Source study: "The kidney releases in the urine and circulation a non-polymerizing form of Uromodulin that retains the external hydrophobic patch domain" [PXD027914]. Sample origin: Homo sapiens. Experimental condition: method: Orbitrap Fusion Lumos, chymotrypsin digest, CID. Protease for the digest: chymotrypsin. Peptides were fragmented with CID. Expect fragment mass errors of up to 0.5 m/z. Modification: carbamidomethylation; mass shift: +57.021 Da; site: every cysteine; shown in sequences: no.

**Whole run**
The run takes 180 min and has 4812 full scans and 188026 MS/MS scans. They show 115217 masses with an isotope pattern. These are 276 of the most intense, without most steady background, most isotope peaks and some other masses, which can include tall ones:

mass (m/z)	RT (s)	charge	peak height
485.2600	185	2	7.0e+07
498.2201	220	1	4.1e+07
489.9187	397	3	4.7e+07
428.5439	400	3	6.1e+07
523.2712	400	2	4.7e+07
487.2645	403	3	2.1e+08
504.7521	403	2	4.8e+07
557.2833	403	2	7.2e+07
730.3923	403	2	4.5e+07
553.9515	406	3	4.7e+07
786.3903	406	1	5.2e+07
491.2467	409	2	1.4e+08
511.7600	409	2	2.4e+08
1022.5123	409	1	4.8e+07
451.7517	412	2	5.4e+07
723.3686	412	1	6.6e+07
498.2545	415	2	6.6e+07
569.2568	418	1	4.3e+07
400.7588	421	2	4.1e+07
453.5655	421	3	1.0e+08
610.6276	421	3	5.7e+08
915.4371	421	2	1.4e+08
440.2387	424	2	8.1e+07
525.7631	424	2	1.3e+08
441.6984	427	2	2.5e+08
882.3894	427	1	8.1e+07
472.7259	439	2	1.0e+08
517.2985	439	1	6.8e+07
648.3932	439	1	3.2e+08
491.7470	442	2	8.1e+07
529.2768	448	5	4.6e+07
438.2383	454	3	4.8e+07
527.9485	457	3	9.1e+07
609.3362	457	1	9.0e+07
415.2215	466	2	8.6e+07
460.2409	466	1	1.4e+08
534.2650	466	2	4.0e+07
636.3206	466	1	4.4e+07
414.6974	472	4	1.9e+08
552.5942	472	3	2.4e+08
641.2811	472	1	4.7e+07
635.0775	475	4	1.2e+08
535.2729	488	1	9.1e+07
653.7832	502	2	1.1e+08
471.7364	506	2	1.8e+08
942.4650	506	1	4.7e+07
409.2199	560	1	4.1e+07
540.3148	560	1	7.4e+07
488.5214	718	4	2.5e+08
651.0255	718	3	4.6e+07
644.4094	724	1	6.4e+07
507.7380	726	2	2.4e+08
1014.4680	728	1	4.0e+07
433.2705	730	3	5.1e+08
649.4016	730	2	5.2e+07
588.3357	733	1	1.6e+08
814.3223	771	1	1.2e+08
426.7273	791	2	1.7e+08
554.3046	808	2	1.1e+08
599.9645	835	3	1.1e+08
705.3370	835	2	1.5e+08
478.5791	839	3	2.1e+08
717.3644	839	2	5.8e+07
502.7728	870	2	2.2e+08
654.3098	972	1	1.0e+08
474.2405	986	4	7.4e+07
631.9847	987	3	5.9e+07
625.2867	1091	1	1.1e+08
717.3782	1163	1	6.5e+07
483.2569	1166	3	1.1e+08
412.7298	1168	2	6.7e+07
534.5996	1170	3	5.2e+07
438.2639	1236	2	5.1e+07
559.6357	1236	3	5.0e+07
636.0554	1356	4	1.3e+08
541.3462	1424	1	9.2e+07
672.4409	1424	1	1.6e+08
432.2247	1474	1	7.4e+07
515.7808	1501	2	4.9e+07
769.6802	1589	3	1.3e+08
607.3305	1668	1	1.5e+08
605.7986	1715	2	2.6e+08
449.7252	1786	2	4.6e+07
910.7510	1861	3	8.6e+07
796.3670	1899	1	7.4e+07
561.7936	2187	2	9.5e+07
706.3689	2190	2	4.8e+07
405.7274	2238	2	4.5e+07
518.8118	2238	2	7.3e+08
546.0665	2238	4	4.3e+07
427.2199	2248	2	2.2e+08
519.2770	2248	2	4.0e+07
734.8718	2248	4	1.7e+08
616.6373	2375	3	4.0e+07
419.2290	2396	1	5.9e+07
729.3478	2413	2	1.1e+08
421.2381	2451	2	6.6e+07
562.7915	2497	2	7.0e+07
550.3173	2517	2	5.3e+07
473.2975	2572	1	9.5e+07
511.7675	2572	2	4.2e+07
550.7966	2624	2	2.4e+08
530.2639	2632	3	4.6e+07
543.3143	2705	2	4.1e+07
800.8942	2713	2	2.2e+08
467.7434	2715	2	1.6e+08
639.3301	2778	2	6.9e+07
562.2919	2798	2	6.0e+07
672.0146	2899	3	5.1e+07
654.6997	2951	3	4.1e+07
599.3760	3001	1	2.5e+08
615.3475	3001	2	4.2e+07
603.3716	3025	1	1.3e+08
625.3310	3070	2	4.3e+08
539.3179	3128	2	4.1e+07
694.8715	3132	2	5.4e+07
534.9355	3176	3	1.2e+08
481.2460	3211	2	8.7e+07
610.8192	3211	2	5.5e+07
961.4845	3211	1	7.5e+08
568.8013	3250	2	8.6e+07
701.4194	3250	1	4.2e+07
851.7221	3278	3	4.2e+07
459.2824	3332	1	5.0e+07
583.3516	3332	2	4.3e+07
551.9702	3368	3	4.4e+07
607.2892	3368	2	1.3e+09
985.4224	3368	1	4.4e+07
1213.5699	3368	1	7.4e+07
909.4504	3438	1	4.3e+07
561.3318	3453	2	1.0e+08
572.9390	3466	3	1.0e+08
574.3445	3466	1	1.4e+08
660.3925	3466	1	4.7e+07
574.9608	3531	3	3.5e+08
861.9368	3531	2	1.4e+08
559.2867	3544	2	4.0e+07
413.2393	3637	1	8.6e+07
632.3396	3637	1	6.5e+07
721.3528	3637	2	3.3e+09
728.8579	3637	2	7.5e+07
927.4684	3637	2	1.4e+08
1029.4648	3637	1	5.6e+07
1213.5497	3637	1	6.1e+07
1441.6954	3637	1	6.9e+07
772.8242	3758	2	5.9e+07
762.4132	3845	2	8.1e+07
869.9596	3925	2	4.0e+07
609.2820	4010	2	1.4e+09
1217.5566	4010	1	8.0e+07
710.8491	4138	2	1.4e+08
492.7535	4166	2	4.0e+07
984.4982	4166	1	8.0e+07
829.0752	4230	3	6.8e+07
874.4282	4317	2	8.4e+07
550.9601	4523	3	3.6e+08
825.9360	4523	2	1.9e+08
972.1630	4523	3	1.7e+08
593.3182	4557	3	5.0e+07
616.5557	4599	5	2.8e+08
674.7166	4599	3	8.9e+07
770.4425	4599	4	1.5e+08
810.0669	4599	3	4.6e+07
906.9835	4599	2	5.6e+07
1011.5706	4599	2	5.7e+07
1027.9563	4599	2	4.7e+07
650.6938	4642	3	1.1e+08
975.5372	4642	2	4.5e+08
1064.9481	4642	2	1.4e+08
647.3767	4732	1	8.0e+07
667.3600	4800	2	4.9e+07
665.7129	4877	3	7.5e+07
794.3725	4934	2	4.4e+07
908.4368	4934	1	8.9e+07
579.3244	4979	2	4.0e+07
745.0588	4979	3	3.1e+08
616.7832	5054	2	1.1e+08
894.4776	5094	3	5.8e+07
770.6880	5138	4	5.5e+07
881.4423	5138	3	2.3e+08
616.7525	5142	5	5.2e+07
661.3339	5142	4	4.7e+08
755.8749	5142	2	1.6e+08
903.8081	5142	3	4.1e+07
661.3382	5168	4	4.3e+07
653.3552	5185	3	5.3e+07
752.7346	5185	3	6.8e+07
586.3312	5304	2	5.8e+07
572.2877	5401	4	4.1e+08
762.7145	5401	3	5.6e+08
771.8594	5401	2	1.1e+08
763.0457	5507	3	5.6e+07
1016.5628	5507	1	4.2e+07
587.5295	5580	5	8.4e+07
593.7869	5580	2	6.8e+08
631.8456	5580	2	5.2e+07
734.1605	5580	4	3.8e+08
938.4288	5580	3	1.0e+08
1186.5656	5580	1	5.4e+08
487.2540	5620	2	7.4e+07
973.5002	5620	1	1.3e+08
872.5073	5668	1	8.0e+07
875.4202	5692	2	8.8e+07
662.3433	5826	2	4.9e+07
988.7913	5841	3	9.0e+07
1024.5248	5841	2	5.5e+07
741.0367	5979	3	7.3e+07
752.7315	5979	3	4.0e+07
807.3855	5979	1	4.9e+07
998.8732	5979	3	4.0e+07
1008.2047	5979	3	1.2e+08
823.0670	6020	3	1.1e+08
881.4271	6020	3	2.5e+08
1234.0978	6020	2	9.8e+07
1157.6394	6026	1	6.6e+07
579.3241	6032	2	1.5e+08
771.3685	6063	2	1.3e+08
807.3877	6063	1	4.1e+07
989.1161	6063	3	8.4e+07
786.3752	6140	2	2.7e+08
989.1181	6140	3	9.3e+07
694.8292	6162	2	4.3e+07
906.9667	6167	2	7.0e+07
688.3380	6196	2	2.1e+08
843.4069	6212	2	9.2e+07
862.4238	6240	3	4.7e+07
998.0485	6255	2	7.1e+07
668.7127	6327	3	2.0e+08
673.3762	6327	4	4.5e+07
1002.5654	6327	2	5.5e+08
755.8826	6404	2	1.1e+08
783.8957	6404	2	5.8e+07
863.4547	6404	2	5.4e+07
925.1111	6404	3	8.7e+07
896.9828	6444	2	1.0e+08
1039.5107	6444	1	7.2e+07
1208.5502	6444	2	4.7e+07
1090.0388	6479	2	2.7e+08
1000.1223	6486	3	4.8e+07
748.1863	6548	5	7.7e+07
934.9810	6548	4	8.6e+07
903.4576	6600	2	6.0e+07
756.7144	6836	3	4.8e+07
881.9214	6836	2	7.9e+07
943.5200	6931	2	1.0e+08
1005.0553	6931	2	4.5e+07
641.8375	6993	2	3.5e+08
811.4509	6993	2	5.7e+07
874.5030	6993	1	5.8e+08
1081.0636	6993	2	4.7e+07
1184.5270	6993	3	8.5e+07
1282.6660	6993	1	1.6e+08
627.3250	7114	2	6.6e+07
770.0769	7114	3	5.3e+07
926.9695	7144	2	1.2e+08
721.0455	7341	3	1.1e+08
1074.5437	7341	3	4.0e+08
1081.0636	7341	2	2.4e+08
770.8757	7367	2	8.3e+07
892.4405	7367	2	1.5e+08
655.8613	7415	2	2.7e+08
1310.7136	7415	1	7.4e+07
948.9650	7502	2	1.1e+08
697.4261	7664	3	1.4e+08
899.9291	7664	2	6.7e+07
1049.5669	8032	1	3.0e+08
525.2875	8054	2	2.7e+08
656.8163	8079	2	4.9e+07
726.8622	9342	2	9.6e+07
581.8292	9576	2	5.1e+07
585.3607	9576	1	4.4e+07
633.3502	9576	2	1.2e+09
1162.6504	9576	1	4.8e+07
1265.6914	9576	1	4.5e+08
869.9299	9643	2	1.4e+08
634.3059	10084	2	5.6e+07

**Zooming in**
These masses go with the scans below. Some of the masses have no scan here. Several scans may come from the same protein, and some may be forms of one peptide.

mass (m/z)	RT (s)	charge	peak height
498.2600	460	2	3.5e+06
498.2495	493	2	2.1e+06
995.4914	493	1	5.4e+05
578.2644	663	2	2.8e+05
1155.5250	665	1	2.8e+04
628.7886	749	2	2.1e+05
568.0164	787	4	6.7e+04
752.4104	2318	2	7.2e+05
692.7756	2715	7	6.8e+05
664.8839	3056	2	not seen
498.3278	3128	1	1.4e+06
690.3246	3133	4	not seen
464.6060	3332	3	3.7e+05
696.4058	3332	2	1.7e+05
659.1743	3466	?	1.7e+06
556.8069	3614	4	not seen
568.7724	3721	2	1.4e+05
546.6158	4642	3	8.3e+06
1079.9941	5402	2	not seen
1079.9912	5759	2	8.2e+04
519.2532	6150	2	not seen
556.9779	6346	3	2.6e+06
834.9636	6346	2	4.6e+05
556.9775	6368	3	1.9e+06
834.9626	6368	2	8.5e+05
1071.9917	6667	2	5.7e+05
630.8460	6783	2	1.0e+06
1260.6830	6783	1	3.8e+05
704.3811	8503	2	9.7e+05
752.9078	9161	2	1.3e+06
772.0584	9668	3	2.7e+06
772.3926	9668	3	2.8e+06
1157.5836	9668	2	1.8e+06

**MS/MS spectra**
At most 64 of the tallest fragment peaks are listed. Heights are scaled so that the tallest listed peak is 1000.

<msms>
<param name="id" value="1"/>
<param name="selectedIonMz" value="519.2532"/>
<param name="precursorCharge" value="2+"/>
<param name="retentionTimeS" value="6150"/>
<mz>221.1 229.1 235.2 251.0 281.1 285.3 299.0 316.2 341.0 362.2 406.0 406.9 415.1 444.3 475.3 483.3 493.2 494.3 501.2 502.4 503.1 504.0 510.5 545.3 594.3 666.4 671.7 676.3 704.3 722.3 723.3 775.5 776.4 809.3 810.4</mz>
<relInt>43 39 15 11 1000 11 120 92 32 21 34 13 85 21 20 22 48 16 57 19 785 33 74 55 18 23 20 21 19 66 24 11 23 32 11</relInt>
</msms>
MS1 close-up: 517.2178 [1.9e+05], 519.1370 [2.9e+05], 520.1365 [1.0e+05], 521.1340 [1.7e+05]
Peak annotations: 362.2 [y3 +MVL], 493.2 [y4 +M], 722.3 [y6 +QT], 809.3 [y7 +S], 229.1 [b2 +LD], 316.2 [b3 +S], 444.3 [b4 +Q], 545.3 [b5 +T], 676.3 [b6 +M], 510.5 [precursor-H2O++], 494.3 [y4 13C], 723.3 [y6 13C], 810.4 [y7 13C]
Sequence: LDSQTMMVL
P(correct): 0.90
From: Alpha-1-antichymotrypsin (SERPINA3, P01011)

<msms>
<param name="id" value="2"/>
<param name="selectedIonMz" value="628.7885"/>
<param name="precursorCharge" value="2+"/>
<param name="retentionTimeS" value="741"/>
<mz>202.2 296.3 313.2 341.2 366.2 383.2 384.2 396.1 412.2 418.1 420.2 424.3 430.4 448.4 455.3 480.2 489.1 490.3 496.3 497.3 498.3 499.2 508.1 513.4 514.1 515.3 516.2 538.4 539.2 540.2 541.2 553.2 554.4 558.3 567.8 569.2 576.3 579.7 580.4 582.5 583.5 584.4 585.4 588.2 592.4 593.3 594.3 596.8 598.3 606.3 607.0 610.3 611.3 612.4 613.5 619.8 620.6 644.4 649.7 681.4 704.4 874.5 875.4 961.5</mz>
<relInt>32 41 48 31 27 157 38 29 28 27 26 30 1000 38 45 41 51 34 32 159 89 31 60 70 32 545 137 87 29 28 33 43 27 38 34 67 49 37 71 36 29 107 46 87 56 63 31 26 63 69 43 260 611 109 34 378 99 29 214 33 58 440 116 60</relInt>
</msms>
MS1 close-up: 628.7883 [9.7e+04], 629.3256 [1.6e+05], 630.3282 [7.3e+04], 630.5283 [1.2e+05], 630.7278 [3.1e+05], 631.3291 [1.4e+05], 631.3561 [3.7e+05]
Peak annotations: 296.3 [y2 +NY], 383.2 [y3 +S], 496.3 [y4 +I], 553.2 [y5 +G], 681.4 [y6 +Q], 576.3 [b5], 704.4 [b6 +Q], 874.5 [b8 +GI], 961.5 [b9 +S], 538.4 [b10++ +N], 366.2 [y3-NH3], 558.3 [b5-H2O], 619.8 [precursor-H2O++], 384.2 [y3 13C], 875.4 [b8 13C]
Sequence: TCRASQGISNY
P(correct): 0.99
From: Immunoglobulin kappa variable 1-16 (IGKV1-16, P04430) (or a close relative)

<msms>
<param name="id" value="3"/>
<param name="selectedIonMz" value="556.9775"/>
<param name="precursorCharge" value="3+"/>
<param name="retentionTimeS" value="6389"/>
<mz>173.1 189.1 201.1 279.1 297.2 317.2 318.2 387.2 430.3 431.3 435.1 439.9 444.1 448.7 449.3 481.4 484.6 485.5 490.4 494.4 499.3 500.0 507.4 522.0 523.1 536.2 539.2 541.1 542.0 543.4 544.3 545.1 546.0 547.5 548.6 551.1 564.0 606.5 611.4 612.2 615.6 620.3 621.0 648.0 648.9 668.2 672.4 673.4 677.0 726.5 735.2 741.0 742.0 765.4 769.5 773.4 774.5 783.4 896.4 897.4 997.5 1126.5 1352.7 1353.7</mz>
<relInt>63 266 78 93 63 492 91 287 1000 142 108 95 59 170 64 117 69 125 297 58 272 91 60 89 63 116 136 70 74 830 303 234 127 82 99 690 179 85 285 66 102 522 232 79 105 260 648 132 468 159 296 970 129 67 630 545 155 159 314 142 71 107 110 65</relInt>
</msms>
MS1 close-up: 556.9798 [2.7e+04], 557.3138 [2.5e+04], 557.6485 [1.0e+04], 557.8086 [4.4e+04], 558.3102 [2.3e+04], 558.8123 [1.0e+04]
Peak annotations: 189.1 [y2 +GL], 317.2 [y3 +K], 430.3 [y4 +L], 543.4 [y5 +I], 672.4 [y6 +E], 773.4 [y7 +T], 387.2 [y7++], 444.1 [y8++ +L], 735.2 [y14++], 201.1 [b2 +SL], 783.4 [b8], 896.4 [b9 +L], 448.7 [b9++], 997.5 [b10 +T], 499.3 [b10++], 1126.5 [b11 +E], 564.0 [b11++], 620.3 [b12++ +I], 1352.7 [b13 +L], 677.0 [b13++], 741.0 [b14++ +K], 769.5 [b15++ +G], 485.5 [y9-H2O++], 765.4 [b8-H2O], 439.9 [b9-H2O++], 611.4 [b12-H2O++], 173.1 [a2], 490.4 [b10-H2O++ or y14+++], 551.1 [precursor-H2O+++], 431.3 [y4 13C], 544.3 [y5 13C], 673.4 [y6 13C], 774.5 [y7 13C], 897.4 [b9 13C], 1353.7 [b13 13C]
Sequence: SLGAHN[+0.9840]TTLTEILKGL
P(correct): 0.90
From: Alpha-1-antichymotrypsin (SERPINA3, P01011)

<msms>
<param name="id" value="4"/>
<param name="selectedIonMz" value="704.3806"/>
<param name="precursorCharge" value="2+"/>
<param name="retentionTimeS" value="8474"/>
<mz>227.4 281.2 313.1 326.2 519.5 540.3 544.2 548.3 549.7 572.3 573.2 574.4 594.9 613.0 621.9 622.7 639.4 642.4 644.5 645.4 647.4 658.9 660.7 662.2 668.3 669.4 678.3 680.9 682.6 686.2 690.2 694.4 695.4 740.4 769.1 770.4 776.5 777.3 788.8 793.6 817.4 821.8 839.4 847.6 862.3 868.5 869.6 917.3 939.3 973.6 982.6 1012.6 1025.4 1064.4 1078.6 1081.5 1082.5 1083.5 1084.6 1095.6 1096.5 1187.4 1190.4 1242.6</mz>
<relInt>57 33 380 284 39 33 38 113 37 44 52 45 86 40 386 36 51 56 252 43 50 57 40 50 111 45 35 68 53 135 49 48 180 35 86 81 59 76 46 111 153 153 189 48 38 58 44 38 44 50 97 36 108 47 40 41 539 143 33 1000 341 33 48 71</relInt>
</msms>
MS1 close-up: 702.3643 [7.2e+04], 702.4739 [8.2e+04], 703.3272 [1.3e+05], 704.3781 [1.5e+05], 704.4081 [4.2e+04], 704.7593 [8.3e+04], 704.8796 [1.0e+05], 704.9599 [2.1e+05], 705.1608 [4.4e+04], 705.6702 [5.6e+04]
Peak annotations: 313.1 [y2 +FF], 540.3 [y4 +NI], 668.3 [y5 +Q], 1082.5 [y9], 326.2 [b3 +IIV], 639.4 [b6 +PTD], 740.4 [b7 +T], 868.5 [b8 +Q], 982.6 [b9 +N], 1095.6 [b10 +I], 1242.6 [b11 +F], 1064.4 [y9-H2O], 1078.6 [b10-NH3], 695.4 [precursor-H2O++], 669.4 [y5 13C], 1083.5 [y9 13C], 1096.5 [b10 13C]
Sequence: IIVPTDTQNIFF
P(correct): 0.99
From: Alpha-1-antichymotrypsin (SERPINA3, P01011)

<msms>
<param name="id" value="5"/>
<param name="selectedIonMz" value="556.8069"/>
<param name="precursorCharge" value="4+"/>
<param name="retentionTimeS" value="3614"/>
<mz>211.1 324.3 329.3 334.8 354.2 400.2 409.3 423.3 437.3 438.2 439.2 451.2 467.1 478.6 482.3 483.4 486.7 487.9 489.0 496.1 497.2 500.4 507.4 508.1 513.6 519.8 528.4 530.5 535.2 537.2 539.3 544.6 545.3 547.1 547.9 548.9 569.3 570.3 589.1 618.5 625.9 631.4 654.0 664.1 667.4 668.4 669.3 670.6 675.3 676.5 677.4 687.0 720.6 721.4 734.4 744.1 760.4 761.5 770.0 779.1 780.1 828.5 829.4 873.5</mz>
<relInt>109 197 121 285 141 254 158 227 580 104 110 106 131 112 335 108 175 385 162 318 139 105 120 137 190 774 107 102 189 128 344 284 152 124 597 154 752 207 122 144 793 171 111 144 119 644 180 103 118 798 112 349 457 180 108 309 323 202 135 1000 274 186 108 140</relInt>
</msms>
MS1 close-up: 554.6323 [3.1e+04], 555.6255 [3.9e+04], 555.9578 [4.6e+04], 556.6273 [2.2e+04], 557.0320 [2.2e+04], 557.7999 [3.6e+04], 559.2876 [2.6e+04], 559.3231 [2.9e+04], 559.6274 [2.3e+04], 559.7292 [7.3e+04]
Peak annotations: 354.2 [y3 +VVH], 482.3 [y4 +Q], 569.3 [y5 +S], 668.4 [y6 +V], 625.9 [y12++], 676.5 [y13++ +T], 760.4 [b8], 873.5 [b9 +I], 437.3 [b9++], 487.9 [b10++ +T], 687.0 [b14++], 496.1 [b15+++ +L], 779.1 [b16++ +A], 519.8 [b16+++], 828.5 [b17++ +V], 483.4 [y4 13C], 570.3 [y5 13C], 669.3 [y6 13C]
Sequence: TSKADLSGITGARNLAVSQVVH
P(correct): 0.99
From: Alpha-1-antichymotrypsin (SERPINA3, P01011)

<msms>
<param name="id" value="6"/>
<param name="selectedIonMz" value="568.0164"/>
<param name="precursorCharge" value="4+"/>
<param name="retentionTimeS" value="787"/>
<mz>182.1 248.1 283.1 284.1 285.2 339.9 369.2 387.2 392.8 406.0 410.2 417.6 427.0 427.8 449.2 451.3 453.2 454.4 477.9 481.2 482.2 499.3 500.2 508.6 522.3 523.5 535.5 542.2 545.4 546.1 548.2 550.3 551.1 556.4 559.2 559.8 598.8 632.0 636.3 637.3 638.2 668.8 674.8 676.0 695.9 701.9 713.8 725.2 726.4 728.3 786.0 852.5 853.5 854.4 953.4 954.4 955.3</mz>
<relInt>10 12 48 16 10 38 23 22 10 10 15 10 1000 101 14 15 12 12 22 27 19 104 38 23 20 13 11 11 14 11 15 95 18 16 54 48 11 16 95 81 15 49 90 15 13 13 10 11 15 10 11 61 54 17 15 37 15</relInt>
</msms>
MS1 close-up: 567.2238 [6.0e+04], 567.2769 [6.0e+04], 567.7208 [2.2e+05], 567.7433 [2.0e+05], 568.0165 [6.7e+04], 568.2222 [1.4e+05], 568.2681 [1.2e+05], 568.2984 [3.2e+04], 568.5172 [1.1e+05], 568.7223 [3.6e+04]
Peak annotations: no assignments
Sequence: unassigned

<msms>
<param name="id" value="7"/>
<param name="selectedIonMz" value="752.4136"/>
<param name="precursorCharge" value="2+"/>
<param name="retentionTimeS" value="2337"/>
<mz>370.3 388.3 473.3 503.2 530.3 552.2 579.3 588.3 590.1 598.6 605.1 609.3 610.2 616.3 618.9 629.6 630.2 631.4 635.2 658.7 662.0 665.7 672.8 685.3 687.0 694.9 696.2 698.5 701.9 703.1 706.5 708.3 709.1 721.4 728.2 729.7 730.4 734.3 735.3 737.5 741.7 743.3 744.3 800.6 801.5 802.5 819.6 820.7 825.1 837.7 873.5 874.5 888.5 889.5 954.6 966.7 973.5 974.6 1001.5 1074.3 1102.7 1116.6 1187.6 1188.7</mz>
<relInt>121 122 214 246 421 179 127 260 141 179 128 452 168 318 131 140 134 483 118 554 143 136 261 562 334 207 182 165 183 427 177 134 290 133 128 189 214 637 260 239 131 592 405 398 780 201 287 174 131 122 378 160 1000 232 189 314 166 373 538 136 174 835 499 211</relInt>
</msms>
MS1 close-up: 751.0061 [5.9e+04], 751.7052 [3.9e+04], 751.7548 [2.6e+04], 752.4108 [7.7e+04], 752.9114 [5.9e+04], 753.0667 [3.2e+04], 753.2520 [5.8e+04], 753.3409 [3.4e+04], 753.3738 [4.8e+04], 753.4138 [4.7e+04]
Peak annotations: 473.3 [y4], 530.3 [y5 +G], 631.4 [y6 +T], 801.5 [y8 +GI], 888.5 [y9 +S], 1001.5 [y10 +L], 1116.6 [y11 +D], 1187.6 [y12 +A], 658.7 [y13++ +K], 701.9 [y14++ +S], 388.3 [b4], 503.2 [b5 +D], 616.3 [b6 +L], 873.5 [b9 +SGI], 974.6 [b10 +T], 1102.7 [b12 +GA], 687.0 [b14++ +RN], 370.3 [b4-H2O], 685.3 [b7-H2O], 588.3 [a6], 743.3 [precursor-H2O++], 802.5 [y8 13C], 874.5 [b9 13C], 889.5 [y9 13C], 1188.7 [y12 13C]
Sequence: TSKADLSGITGARNL
P(correct): 0.99
From: Alpha-1-antichymotrypsin (SERPINA3, P01011)

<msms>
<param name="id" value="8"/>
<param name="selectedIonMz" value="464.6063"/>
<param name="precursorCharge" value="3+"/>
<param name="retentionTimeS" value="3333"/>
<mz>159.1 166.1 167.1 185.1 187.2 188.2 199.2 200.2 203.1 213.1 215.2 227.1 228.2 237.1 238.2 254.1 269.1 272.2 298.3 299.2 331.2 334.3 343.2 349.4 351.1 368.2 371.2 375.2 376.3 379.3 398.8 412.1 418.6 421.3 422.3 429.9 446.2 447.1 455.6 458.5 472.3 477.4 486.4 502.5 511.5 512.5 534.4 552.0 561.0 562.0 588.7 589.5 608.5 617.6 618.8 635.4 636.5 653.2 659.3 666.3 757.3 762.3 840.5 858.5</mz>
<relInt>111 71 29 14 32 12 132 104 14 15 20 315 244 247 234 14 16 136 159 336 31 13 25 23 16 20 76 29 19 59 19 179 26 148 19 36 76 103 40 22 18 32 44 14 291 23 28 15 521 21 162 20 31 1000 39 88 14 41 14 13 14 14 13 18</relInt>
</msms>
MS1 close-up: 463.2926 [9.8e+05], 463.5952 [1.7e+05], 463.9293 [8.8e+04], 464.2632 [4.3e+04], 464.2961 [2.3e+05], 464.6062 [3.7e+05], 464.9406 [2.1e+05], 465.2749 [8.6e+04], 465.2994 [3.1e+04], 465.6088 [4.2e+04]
Peak annotations: 166.1 [y1 +F], 421.3 [y3 +VR], 534.4 [y4 +I], 635.4 [y5 +T], 447.1 [y7++ +TR], 298.3 [y7+++], 511.5 [y8++ +E], 561.0 [y9++ +V], 617.6 [y10++ +L], 412.1 [y10+++], 653.2 [y11++ +A], 159.1 [b2 +SA], 272.2 [b3 +L], 371.2 [b4 +V], 379.3 [b7++ +ETR], 858.5 [b8 +T], 486.4 [b9++ +I], 608.5 [y10-H2O++], 477.4 [b9-H2O++], 343.2 [a4], 422.3 [y3 13C], 636.5 [y5 13C]
Sequence: SALVETRTIVRF
P(correct): 0.99
From: Alpha-1-antichymotrypsin (SERPINA3, P01011)

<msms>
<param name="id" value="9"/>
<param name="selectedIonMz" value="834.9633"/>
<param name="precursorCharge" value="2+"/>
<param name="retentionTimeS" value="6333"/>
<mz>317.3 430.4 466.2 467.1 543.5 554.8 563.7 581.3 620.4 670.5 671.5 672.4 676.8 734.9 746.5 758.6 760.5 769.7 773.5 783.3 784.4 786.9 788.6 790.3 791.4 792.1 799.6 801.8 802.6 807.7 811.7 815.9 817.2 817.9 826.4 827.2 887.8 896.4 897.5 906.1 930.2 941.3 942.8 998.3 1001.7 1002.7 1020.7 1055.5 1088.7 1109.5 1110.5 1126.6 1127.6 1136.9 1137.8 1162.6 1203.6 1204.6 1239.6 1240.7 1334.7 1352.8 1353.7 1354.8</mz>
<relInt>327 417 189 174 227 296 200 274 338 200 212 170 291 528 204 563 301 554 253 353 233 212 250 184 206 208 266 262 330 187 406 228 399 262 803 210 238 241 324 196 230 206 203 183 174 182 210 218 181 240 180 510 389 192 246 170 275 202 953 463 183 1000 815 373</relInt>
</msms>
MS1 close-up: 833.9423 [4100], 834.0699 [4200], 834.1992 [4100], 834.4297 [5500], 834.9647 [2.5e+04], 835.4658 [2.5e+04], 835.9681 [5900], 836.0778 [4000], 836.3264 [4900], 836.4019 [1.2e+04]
The same neutral mass as scan 3, in a different charge state. The peaks in common include scan 3's b12++, b13, b15++, y3, y4, y5, y7 and y14++.
Peak annotations: 317.3 [y3 +KGL], 430.4 [y4 +L], 543.5 [y5 +I], 773.5 [y7 +TE], 1088.7 [y10 +TTL], 1203.6 [y11 +N[+0.9840]], 734.9 [y14++ +GAH], 791.4 [y15++ +L], 466.2 [b5], 581.3 [b6 +N[+0.9840]], 783.3 [b8 +TT], 896.4 [b9 +L], 1126.6 [b11 +TE], 1239.6 [b12 +I], 620.4 [b12++], 1352.8 [b13 +L], 769.7 [b15++ +KG], 1109.5 [b11-NH3], 1334.7 [b13-H2O], 826.4 [precursor-H2O++], 784.4 [b8 13C], 1110.5 [b11-NH3 13C], 1127.6 [b11 13C], 1204.6 [y11 13C], 1240.7 [b12 13C], 1353.7 [b13 13C]
Sequence: SLGAHN[+0.9840]TTLTEILKGL
P(correct): 0.98
From: Alpha-1-antichymotrypsin (SERPINA3, P01011)

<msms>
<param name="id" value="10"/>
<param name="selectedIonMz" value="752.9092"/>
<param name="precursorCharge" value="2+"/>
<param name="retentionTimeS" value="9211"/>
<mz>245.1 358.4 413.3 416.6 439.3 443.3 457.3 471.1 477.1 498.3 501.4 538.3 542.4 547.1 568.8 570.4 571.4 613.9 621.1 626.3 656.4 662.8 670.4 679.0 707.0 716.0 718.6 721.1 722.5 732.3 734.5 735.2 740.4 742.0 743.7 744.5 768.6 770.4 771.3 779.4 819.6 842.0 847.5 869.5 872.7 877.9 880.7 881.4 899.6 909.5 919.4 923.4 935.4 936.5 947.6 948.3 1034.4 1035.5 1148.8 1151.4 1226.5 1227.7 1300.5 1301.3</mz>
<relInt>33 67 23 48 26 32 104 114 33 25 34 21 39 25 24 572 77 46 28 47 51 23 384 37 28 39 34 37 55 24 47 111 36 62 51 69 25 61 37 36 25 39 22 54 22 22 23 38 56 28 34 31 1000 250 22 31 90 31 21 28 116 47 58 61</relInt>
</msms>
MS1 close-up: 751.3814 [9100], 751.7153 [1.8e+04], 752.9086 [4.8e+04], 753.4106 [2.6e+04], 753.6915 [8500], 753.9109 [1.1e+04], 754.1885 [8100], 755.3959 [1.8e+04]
Peak annotations: 935.4 [y8], 1034.4 [y9 +V], 245.1 [b2 +LM], 358.4 [b3 +I], 471.1 [b4 +I], 570.4 [b5 +V], 768.6 [b7 +PT], 1226.5 [b11], 443.3 [a4], 542.4 [a5], 571.4 [b5 13C], 936.5 [y8 13C], 1035.5 [y9 13C], 1227.7 [b11 13C]
Sequence: LMIIVPTDTQNIF
P(correct): 0.99
From: Alpha-1-antichymotrypsin (SERPINA3, P01011)

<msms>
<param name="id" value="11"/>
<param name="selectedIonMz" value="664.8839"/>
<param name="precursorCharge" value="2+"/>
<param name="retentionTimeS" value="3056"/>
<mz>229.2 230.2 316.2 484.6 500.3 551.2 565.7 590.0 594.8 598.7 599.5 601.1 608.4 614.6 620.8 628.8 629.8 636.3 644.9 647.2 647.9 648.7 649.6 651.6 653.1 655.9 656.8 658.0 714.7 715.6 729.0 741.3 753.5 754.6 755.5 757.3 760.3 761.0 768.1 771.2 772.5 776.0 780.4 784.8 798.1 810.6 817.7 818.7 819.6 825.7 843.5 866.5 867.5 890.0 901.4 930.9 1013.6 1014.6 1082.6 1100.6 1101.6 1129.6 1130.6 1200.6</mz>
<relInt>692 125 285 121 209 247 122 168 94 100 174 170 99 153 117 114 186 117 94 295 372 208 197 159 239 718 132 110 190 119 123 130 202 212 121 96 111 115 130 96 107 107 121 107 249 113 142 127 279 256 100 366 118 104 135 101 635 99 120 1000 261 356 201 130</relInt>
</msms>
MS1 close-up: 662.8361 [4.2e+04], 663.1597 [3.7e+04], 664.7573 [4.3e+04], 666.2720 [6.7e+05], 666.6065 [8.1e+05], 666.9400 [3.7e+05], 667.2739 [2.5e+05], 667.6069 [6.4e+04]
Peak annotations: 229.2 [y2 +PL], 316.2 [y3 +S], 1129.6 [y10], 1200.6 [y11 +A], 753.5 [b7], 866.5 [b8 +I], 1013.6 [b9 +F], 1100.6 [b10 +S], 772.5 [y7-NH3], 636.3 [b6-H2O], 1082.6 [b10-H2O], 655.9 [precursor-H2O++], 867.5 [b8 13C], 1101.6 [b10 13C], 1130.6 [y10 13C]
Sequence: KAPDKNVIFSPL
P(correct): 0.99
From: Alpha-1-antichymotrypsin (SERPINA3, P01011)

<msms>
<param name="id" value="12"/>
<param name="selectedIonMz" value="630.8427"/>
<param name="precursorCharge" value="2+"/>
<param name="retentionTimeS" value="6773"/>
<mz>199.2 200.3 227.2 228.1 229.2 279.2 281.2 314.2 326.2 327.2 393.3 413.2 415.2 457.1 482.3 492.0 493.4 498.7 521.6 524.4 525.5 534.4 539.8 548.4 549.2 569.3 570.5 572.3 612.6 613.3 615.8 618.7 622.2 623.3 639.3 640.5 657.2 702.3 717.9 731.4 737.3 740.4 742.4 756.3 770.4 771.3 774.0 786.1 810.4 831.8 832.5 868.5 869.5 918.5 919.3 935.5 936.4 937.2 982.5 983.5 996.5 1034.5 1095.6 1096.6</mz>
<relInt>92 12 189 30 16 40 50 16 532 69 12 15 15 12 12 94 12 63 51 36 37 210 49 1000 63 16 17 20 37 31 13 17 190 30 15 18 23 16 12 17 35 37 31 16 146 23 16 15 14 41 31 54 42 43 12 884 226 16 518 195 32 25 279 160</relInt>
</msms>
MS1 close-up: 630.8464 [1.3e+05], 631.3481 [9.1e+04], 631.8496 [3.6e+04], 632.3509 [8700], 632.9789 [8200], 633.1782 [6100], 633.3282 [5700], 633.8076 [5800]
Compared with scan 4, this peptide measures about 147.08 Da lighter. Shared peaks include scan 4's b3, b7, b8, b9 and b10. Moved by the same mass: scan 4's y9 to 935.5 (y8 here).
Peak annotations: 279.2 [y2 +IF], 737.3 [y6], 935.5 [y8 +PT], 1034.5 [y9 +V], 227.2 [b2 +II], 326.2 [b3 +V], 524.4 [b5 +PT], 740.4 [b7 +DT], 868.5 [b8 +Q], 982.5 [b9 +N], 1095.6 [b10 +I], 918.5 [y8-NH3], 199.2 [a2], 919.3 [y8-NH3 13C], 936.4 [y8 13C], 983.5 [b9 13C], 1096.6 [b10 13C]
Sequence: IIVPTDTQNIF
P(correct): 0.90
From: Alpha-1-antichymotrypsin (SERPINA3, P01011)

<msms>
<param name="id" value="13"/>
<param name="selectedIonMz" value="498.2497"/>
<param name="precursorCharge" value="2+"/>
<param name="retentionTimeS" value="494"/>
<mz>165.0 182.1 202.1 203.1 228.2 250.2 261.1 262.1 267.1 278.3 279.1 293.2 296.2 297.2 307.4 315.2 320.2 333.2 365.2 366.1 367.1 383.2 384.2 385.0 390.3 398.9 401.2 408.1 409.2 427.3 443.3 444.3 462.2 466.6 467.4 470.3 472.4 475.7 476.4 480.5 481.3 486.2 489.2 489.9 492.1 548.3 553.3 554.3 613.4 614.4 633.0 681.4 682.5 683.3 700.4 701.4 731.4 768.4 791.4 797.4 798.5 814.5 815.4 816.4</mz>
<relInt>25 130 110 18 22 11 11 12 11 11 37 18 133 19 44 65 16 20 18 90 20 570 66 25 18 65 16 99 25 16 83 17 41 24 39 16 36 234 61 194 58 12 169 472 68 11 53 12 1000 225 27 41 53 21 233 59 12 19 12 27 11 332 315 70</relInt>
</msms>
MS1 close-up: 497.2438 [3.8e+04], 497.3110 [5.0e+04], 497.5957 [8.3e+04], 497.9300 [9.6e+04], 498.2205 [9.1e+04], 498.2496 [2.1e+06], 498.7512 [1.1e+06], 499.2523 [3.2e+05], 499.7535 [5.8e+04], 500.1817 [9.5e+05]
Compared with scan 2, this peptide measures about 261.08 Da lighter. Shared peaks include scan 2's y2, y3, y5 and y6. Moved by the same mass: that scan's b5 to 315.2 (b3 here), b6 to 443.3 (b4 here), b8 to 613.4 (b6 here), b9 to 700.4 (b7 here).
Peak annotations: 182.1 [y1 +Y], 296.2 [y2 +N], 383.2 [y3 +S], 553.3 [y5 +GI], 681.4 [y6 +Q], 228.2 [b2 +RA], 315.2 [b3 +S], 443.3 [b4 +Q], 613.4 [b6 +GI], 700.4 [b7 +S], 814.5 [b8 +N], 279.1 [y2-NH3], 366.1 [y3-NH3], 682.5 [b7-H2O], 797.4 [b8-NH3], 472.4 [a5], 489.2 [precursor-H2O++], 367.1 [y3-NH3 13C], 384.2 [y3 13C], 444.3 [b4 13C], 554.3 [y5 13C], 614.4 [b6 13C], 701.4 [b7 13C], 798.5 [b8-NH3 13C]
Sequence: RASQGISNY
P(correct): 0.99
From: Immunoglobulin kappa variable 1-16 (IGKV1-16, P04430) (or a close relative)

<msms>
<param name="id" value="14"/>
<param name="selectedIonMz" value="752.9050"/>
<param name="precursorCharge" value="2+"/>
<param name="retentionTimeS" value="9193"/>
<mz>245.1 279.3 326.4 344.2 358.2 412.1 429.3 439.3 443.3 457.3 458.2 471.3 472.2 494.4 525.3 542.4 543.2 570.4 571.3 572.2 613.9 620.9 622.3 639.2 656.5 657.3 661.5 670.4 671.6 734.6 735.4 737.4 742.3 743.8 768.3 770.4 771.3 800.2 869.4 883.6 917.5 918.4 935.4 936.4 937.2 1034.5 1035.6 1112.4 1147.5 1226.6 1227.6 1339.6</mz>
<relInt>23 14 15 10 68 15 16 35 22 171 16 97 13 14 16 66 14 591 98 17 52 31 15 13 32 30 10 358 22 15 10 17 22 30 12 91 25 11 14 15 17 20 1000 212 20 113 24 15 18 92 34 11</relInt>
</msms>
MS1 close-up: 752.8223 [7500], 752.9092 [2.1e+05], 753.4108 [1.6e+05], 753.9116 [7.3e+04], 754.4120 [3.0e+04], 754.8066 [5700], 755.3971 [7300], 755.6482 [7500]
Same precursor as scan 10 and at about the same time. Shared peaks include that scan's b2, b3, b4, b5, b11, y8 and y9.
Peak annotations: 622.3 [y5], 935.4 [y8 +PTD], 1034.5 [y9 +V], 245.1 [b2 +LM], 358.2 [b3 +I], 471.3 [b4 +I], 570.4 [b5 +V], 1226.6 [b11], 443.3 [a4], 542.4 [a5], 743.8 [precursor-H2O++], 472.2 [b4 13C], 571.3 [b5 13C], 936.4 [y8 13C], 1035.6 [y9 13C], 1227.6 [b11 13C]
Sequence: LMIIVPTDTQNIF
P(correct): 0.99
From: Alpha-1-antichymotrypsin (SERPINA3, P01011)

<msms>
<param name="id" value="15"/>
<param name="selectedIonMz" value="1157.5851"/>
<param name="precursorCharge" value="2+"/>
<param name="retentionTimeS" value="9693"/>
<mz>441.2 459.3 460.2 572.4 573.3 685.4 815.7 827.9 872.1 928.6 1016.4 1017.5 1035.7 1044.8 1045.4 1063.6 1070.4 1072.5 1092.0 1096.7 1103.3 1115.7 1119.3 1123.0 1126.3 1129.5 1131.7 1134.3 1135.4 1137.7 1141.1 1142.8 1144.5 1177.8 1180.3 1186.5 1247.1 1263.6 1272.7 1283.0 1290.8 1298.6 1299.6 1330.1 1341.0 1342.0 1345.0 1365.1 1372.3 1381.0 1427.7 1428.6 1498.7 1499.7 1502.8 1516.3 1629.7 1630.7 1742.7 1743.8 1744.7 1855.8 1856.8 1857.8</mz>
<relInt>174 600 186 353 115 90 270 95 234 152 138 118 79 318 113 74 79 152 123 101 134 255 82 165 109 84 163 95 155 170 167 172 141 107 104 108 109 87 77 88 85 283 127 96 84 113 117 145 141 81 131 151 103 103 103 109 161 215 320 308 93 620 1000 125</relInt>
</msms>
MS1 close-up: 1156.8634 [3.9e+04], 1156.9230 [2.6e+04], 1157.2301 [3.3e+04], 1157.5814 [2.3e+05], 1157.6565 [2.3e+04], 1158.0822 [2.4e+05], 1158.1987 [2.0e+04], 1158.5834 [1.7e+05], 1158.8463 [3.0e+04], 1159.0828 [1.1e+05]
Peak annotations: 459.3 [y4], 572.4 [y5 +L], 685.4 [y6 +L], 1016.4 [y9 +EAM], 1115.7 [y10 +V], 1044.8 [y18++], 1070.4 [b9], 1298.6 [b11 +EV], 1427.7 [b12 +E], 1498.7 [b13 +A], 1629.7 [b14 +M], 1742.7 [b15 +L], 872.1 [b15++], 1855.8 [b16 +L], 928.6 [b16++], 441.2 [y4-H2O], 1035.7 [y18-H2O++], 1092.0 [b19++ or y19-H2O++], 460.2 [y4 13C], 573.3 [y5 13C], 1299.6 [b11 13C], 1499.7 [b13 13C], 1743.8 [b15 13C]
Sequence: ILPDQDKMEEVEAMLLPETL
P(correct): 0.99
From: Alpha-1-antichymotrypsin (SERPINA3, P01011)

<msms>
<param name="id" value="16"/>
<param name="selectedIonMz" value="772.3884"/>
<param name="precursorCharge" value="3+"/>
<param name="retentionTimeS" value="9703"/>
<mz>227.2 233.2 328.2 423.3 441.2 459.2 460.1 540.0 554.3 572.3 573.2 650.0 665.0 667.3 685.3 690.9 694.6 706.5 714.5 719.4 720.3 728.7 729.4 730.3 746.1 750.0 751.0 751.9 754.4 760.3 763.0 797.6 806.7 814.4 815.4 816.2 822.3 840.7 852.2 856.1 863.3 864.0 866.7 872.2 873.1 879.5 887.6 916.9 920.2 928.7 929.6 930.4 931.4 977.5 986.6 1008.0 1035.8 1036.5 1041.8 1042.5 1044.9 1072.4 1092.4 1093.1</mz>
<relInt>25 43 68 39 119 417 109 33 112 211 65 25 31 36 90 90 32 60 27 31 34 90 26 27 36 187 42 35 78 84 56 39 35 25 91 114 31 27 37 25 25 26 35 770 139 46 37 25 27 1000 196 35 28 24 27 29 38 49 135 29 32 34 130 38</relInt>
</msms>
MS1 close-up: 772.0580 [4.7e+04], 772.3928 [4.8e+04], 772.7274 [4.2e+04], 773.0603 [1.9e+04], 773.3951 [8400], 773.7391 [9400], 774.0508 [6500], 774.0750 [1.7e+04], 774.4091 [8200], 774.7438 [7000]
Peak annotations: 233.2 [y2 +TL], 459.2 [y4 +PE], 572.3 [y5 +L], 685.3 [y6 +L], 816.2 [y7 +M], 887.6 [y8 +A], 227.2 [b2 +IL], 650.0 [b11++], 714.5 [b12++ +E], 750.0 [b13++ +A], 815.4 [b14++ +M], 872.2 [b15++ +L], 928.7 [b16++ +L], 1041.8 [b18++ +PE], 441.2 [y4-H2O], 554.3 [y5-H2O], 460.1 [y4 13C], 573.2 [y5 13C]
Sequence: ILPDQDKMEEVEAMLLPETL picked at isotope +1
P(correct): 0.80
Lower-ranked matches: ILPDQ[+0.9840]DKMEEVEAMLLPETL (0.05); anything else (0.15)
From: Alpha-1-antichymotrypsin (SERPINA3, P01011)

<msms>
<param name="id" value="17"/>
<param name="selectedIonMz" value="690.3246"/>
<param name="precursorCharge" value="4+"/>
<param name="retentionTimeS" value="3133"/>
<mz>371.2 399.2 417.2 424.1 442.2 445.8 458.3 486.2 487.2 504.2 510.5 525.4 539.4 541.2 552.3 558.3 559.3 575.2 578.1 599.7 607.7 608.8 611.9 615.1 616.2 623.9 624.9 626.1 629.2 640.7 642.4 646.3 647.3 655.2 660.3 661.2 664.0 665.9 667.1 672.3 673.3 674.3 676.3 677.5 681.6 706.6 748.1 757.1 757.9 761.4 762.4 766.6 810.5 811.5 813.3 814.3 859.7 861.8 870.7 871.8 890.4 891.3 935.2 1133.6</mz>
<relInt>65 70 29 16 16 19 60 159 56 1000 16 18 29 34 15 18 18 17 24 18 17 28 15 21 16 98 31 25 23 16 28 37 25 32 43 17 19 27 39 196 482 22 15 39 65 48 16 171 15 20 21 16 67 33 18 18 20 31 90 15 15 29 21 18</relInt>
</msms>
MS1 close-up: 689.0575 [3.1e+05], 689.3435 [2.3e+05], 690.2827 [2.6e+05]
Peak annotations: 642.4 [y11++], 706.6 [y12++ +Q], 757.1 [y13++ +T], 870.7 [y15++ +NL], 935.2 [y16++ +E], 646.3 [b6], 761.4 [b7 +D], 629.2 [b6-NH3], 623.9 [b11++ or y16+++]
Sequence: HPNSPLDEENLTQENQDRGTHVDL
P(correct): 0.90
From: Alpha-1-antichymotrypsin (SERPINA3, P01011)

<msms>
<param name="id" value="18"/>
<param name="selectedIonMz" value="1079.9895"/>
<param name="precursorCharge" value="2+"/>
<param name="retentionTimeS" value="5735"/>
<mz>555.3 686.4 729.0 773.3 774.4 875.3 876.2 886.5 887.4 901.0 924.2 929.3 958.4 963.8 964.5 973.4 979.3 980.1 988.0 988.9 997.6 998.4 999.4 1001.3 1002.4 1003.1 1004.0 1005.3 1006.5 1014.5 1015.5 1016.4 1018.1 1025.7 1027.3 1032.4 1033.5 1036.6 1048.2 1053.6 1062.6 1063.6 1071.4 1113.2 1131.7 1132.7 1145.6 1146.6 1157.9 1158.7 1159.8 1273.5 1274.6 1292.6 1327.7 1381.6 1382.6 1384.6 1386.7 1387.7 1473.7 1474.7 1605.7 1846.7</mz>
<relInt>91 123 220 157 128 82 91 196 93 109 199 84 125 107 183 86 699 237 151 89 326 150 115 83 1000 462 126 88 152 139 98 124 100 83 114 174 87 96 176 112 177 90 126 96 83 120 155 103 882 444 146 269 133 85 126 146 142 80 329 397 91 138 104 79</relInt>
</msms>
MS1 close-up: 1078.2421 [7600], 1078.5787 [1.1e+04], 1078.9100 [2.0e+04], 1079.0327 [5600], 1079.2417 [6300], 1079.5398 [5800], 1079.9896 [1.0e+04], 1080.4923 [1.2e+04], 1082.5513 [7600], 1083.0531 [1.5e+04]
Peak annotations: 555.3 [y5], 686.4 [y6 +M], 773.3 [y7 +S], 1014.5 [y9 +QL], 1032.4 [b9], 1145.6 [b10 +L], 1273.5 [b11 +Q], 1386.7 [b12 +L], 1473.7 [b13 +S], 1846.7 [b17], 997.6 [b18++ +M[+15.9949]], 886.5 [y8 or b8-NH3], 1033.5 [b9 13C], 1146.6 [b10 13C], 1274.6 [b11 13C]
Sequence: RTLN[+0.9840]QSSDELQLSMGNAM[+15.9949]F
P(correct): 0.55
Lower-ranked matches: RTLNQ[+0.9840]SSDELQLSMGNAM[+15.9949]F (0.30); anything else (0.15)
From: Alpha-1-antichymotrypsin (SERPINA3, P01011)

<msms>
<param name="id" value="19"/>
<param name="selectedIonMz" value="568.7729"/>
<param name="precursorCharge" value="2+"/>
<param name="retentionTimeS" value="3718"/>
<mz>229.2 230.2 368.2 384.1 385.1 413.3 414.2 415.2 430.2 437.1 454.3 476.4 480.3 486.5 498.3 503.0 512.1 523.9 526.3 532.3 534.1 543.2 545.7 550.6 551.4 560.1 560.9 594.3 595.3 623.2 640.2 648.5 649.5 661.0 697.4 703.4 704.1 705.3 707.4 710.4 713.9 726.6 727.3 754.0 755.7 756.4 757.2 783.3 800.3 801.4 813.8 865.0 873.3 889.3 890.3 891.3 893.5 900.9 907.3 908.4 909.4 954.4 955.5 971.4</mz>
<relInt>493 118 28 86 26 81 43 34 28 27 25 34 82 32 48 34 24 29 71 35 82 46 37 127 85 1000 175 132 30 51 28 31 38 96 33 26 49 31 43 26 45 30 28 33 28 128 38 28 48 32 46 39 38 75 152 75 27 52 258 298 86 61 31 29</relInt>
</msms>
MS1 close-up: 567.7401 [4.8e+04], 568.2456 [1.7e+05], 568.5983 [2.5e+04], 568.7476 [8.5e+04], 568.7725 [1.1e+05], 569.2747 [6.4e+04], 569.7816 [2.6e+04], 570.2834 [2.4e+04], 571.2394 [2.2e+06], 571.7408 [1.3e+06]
Peak annotations: 480.3 [y4], 594.3 [y5 +N], 707.4 [y6 +L], 893.5 [y7 +W], 430.2 [b3 +QDW], 543.2 [b4 +L], 971.4 [b8], 413.3 [b3-NH3], 526.3 [b4-NH3], 697.4 [b6-NH3], 954.4 [b8-NH3], 560.1 [precursor-H2O++], 595.3 [y5 13C], 955.5 [b8-NH3 13C]
Sequence: QDWLNGKEF
P(correct): 0.90
Lower-ranked matches: QDWLNGRTF (0.10)

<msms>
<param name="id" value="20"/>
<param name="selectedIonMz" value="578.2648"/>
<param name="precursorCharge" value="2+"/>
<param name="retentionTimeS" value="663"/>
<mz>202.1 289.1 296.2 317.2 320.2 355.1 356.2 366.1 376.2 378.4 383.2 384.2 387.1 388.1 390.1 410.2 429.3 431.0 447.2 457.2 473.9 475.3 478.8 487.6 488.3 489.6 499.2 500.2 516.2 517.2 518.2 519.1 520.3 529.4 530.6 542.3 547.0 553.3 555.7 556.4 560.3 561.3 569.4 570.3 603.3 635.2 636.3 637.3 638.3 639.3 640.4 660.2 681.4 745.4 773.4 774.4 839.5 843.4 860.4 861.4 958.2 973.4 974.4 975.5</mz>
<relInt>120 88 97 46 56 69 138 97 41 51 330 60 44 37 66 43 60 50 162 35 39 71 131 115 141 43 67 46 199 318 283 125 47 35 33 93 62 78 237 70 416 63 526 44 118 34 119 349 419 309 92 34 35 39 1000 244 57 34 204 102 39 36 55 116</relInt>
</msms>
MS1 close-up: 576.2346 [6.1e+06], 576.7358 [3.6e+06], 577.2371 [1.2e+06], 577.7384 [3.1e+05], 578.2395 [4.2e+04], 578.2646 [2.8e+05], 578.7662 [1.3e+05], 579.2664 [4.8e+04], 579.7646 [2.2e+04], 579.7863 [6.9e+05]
Against scan 2, the neutral mass is about 101.05 Da lighter. Shared peaks include scan 2's y2, y3, y5 and y6. Shifted by that mass: that scan's b5 to 475.3 (b4 here), b6 to 603.3 (b5 here), b8 to 773.4 (b7 here), b9 to 860.4 (b8 here).
Peak annotations: 296.2 [y2 +NY], 383.2 [y3 +S], 553.3 [y5 +GI], 681.4 [y6 +Q], 839.5 [y8 +AS], 317.2 [b2 +CR], 475.3 [b4 +AS], 603.3 [b5 +Q], 660.2 [b6 +G], 773.4 [b7 +I], 860.4 [b8 +S], 974.4 [b9 +N], 366.1 [y3-NH3], 457.2 [b4-H2O], 843.4 [b8-NH3], 289.1 [a2], 447.2 [a4], 745.4 [a7], 569.4 [precursor-H2O++], 384.2 [y3 13C], 774.4 [b7 13C], 861.4 [b8 13C]
Sequence: CRASQGISNY
P(correct): 0.99
From: Immunoglobulin kappa variable 1-16 (IGKV1-16, P04430) (or a close relative)

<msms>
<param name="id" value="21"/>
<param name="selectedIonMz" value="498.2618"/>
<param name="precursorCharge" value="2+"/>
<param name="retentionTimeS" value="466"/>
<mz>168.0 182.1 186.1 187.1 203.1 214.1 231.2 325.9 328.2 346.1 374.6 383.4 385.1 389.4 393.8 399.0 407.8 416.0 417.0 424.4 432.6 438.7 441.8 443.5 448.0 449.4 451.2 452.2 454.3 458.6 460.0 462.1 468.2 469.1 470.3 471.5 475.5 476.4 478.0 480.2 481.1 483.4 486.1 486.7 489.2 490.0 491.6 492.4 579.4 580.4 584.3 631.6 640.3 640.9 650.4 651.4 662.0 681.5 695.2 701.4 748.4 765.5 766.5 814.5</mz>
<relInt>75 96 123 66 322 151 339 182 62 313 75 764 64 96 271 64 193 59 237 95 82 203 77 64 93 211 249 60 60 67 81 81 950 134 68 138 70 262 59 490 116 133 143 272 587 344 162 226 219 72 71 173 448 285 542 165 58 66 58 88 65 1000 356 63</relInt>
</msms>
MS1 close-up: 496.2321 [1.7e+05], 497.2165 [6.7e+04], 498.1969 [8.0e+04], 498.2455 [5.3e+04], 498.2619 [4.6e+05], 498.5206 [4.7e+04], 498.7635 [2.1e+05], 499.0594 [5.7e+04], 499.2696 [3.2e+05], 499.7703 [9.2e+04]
Peak annotations: 182.1 [y1 +Y], 451.2 [y3 +RL], 579.4 [y4 +K], 650.4 [y5 +A], 325.9 [y5++], 765.5 [y6 +D], 383.4 [y6++], 231.2 [b2 +TE], 346.1 [b3 +D], 701.4 [b6 +AKR], 814.5 [b7 +L], 407.8 [b7++], 748.4 [y6-NH3], 328.2 [b3-H2O], 203.1 [a2], 489.2 [precursor-H2O++], 452.2 [y3 13C], 580.4 [y4 13C], 651.4 [y5 13C], 766.5 [y6 13C]
Sequence: TEDAKRLY
P(correct): 0.99
From: Alpha-1-antichymotrypsin (SERPINA3, P01011)

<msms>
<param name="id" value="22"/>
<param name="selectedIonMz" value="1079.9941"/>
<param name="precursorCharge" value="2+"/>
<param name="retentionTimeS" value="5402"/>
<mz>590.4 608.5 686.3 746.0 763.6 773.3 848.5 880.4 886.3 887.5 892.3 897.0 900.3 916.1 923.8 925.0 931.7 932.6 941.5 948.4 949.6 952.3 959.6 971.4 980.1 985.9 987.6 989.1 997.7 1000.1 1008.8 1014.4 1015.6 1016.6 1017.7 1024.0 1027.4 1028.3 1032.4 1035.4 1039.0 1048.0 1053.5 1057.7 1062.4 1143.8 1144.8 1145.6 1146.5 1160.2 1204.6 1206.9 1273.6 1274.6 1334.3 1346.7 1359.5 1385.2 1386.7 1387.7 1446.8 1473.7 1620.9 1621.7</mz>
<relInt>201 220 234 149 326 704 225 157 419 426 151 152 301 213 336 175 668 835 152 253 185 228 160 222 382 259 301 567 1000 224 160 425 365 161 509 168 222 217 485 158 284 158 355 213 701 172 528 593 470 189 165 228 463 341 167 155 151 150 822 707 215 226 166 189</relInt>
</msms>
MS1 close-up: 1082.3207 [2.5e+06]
Peak annotations: 686.3 [y6], 773.3 [y7 +S], 886.3 [y8 +L], 1014.4 [y9 +Q], 1032.4 [b9], 1145.6 [b10 +L], 1273.6 [b11 +Q], 1386.7 [b12 +L], 1473.7 [b13 +S], 1146.5 [b10 13C], 1274.6 [b11 13C], 1387.7 [b12 13C]
Sequence: RTLN[+0.9840]QSSDELQLSM[+15.9949]GNAMF
P(correct): 0.50
Lower-ranked matches: RTLNQ[+0.9840]SSDELQLSM[+15.9949]GNAMF (0.25); RTLN[+0.9840]QSSDELQLSMGNAM[+15.9949]F (0.05); anything else (0.20)
From: Alpha-1-antichymotrypsin (SERPINA3, P01011)

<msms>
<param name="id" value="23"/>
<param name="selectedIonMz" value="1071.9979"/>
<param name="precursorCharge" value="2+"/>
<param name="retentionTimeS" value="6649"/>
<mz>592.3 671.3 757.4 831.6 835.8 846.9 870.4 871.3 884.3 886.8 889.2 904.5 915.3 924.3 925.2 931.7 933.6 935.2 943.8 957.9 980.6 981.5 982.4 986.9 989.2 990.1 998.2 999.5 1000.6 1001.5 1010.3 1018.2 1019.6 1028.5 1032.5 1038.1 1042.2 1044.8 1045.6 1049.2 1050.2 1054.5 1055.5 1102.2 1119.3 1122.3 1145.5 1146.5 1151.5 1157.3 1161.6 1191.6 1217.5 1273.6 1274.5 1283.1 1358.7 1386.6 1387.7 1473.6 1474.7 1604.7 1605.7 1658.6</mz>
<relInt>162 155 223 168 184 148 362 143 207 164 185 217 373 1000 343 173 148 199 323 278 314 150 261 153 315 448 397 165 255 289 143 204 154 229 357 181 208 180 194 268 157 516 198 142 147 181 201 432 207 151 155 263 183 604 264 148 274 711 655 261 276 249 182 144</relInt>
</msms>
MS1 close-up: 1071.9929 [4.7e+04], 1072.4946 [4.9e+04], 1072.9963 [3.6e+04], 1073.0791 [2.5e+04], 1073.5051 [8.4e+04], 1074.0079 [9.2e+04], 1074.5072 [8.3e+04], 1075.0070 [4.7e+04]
Peak annotations: 757.4 [y7], 870.4 [y8 +L], 998.2 [y9 +Q], 1032.5 [b9], 1145.5 [b10 +L], 1273.6 [b11 +Q], 1386.6 [b12 +L], 1473.6 [b13 +S], 1604.7 [b14 +M], 1358.7 [a12], 871.3 [y8 13C], 1274.5 [b11 13C], 1387.7 [b12 13C], 1474.7 [b13 13C], 1605.7 [b14 13C]
Sequence: RTLN[+0.9840]QSSDELQLSMGNAMF
P(correct): 0.60
Lower-ranked matches: RTLNQ[+0.9840]SSDELQLSMGNAMF (0.30)
From: Alpha-1-antichymotrypsin (SERPINA3, P01011)

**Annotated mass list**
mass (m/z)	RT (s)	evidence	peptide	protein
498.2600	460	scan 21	TEDAKRLY	SERPINA3
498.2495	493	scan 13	RASQGISNY	IGKV1-16 (or a close relative)
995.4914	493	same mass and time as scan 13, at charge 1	RASQGISNY	IGKV1-16 (or a close relative)
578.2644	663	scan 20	CRASQGISNY	IGKV1-16 (or a close relative)
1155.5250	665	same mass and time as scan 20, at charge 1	CRASQGISNY	IGKV1-16 (or a close relative)
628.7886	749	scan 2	TCRASQGISNY	IGKV1-16 (or a close relative)
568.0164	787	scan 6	unknown	-
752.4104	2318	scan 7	TSKADLSGITGARNL	SERPINA3
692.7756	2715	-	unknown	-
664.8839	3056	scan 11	KAPDKNVIFSPL	SERPINA3
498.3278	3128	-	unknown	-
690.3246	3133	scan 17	HPNSPLDEENLTQENQDRGTHVDL	SERPINA3
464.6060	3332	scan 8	SALVETRTIVRF	SERPINA3
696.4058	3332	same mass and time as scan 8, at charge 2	SALVETRTIVRF	SERPINA3
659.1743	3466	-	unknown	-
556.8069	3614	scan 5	TSKADLSGITGARNLAVSQVVH	SERPINA3
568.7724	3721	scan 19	QDWLNGKEF	-
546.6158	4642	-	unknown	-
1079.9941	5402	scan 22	RTLN[+0.9840]QSSDELQLSM[+15.9949]GNAMF (site uncertain)	SERPINA3
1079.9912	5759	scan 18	RTLN[+0.9840]QSSDELQLSMGNAM[+15.9949]F (site uncertain)	SERPINA3
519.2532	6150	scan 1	LDSQTMMVL	SERPINA3
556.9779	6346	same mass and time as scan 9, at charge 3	SLGAHN[+0.9840]TTLTEILKGL	SERPINA3
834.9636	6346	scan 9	SLGAHN[+0.9840]TTLTEILKGL	SERPINA3
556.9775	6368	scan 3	SLGAHN[+0.9840]TTLTEILKGL	SERPINA3
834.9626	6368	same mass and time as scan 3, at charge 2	SLGAHN[+0.9840]TTLTEILKGL	SERPINA3
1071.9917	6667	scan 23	RTLN[+0.9840]QSSDELQLSMGNAMF (site uncertain)	SERPINA3
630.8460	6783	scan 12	IIVPTDTQNIF	SERPINA3
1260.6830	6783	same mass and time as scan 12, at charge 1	IIVPTDTQNIF	SERPINA3
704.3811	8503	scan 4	IIVPTDTQNIFF	SERPINA3
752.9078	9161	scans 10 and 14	LMIIVPTDTQNIF	SERPINA3
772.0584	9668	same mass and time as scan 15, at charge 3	ILPDQDKMEEVEAMLLPETL	SERPINA3
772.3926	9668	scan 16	ILPDQDKMEEVEAMLLPETL picked at isotope +1 (uncertain)	SERPINA3
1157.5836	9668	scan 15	ILPDQDKMEEVEAMLLPETL	SERPINA3

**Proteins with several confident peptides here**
- Scans 1, 3, 4, 5, 7, 8, 9, 10, 11, 12, 14, 15, 16, 17, 18, 21, 22 and 23: 13 peptides of Alpha-1-antichymotrypsin (SERPINA3, P01011). These scans cover residues 24-47, 67-78, 88-103, 124-142, 154-161, 199-207, 277-296, 338-359, 384-395 and 400-413 of its 423 residues.
- Scans 2, 13 and 20: 3 peptides of Immunoglobulin kappa variable 1-16 (IGKV1-16, P04430). These scans cover residues 44-54 of its 117 residues. Each could also come from a close relative.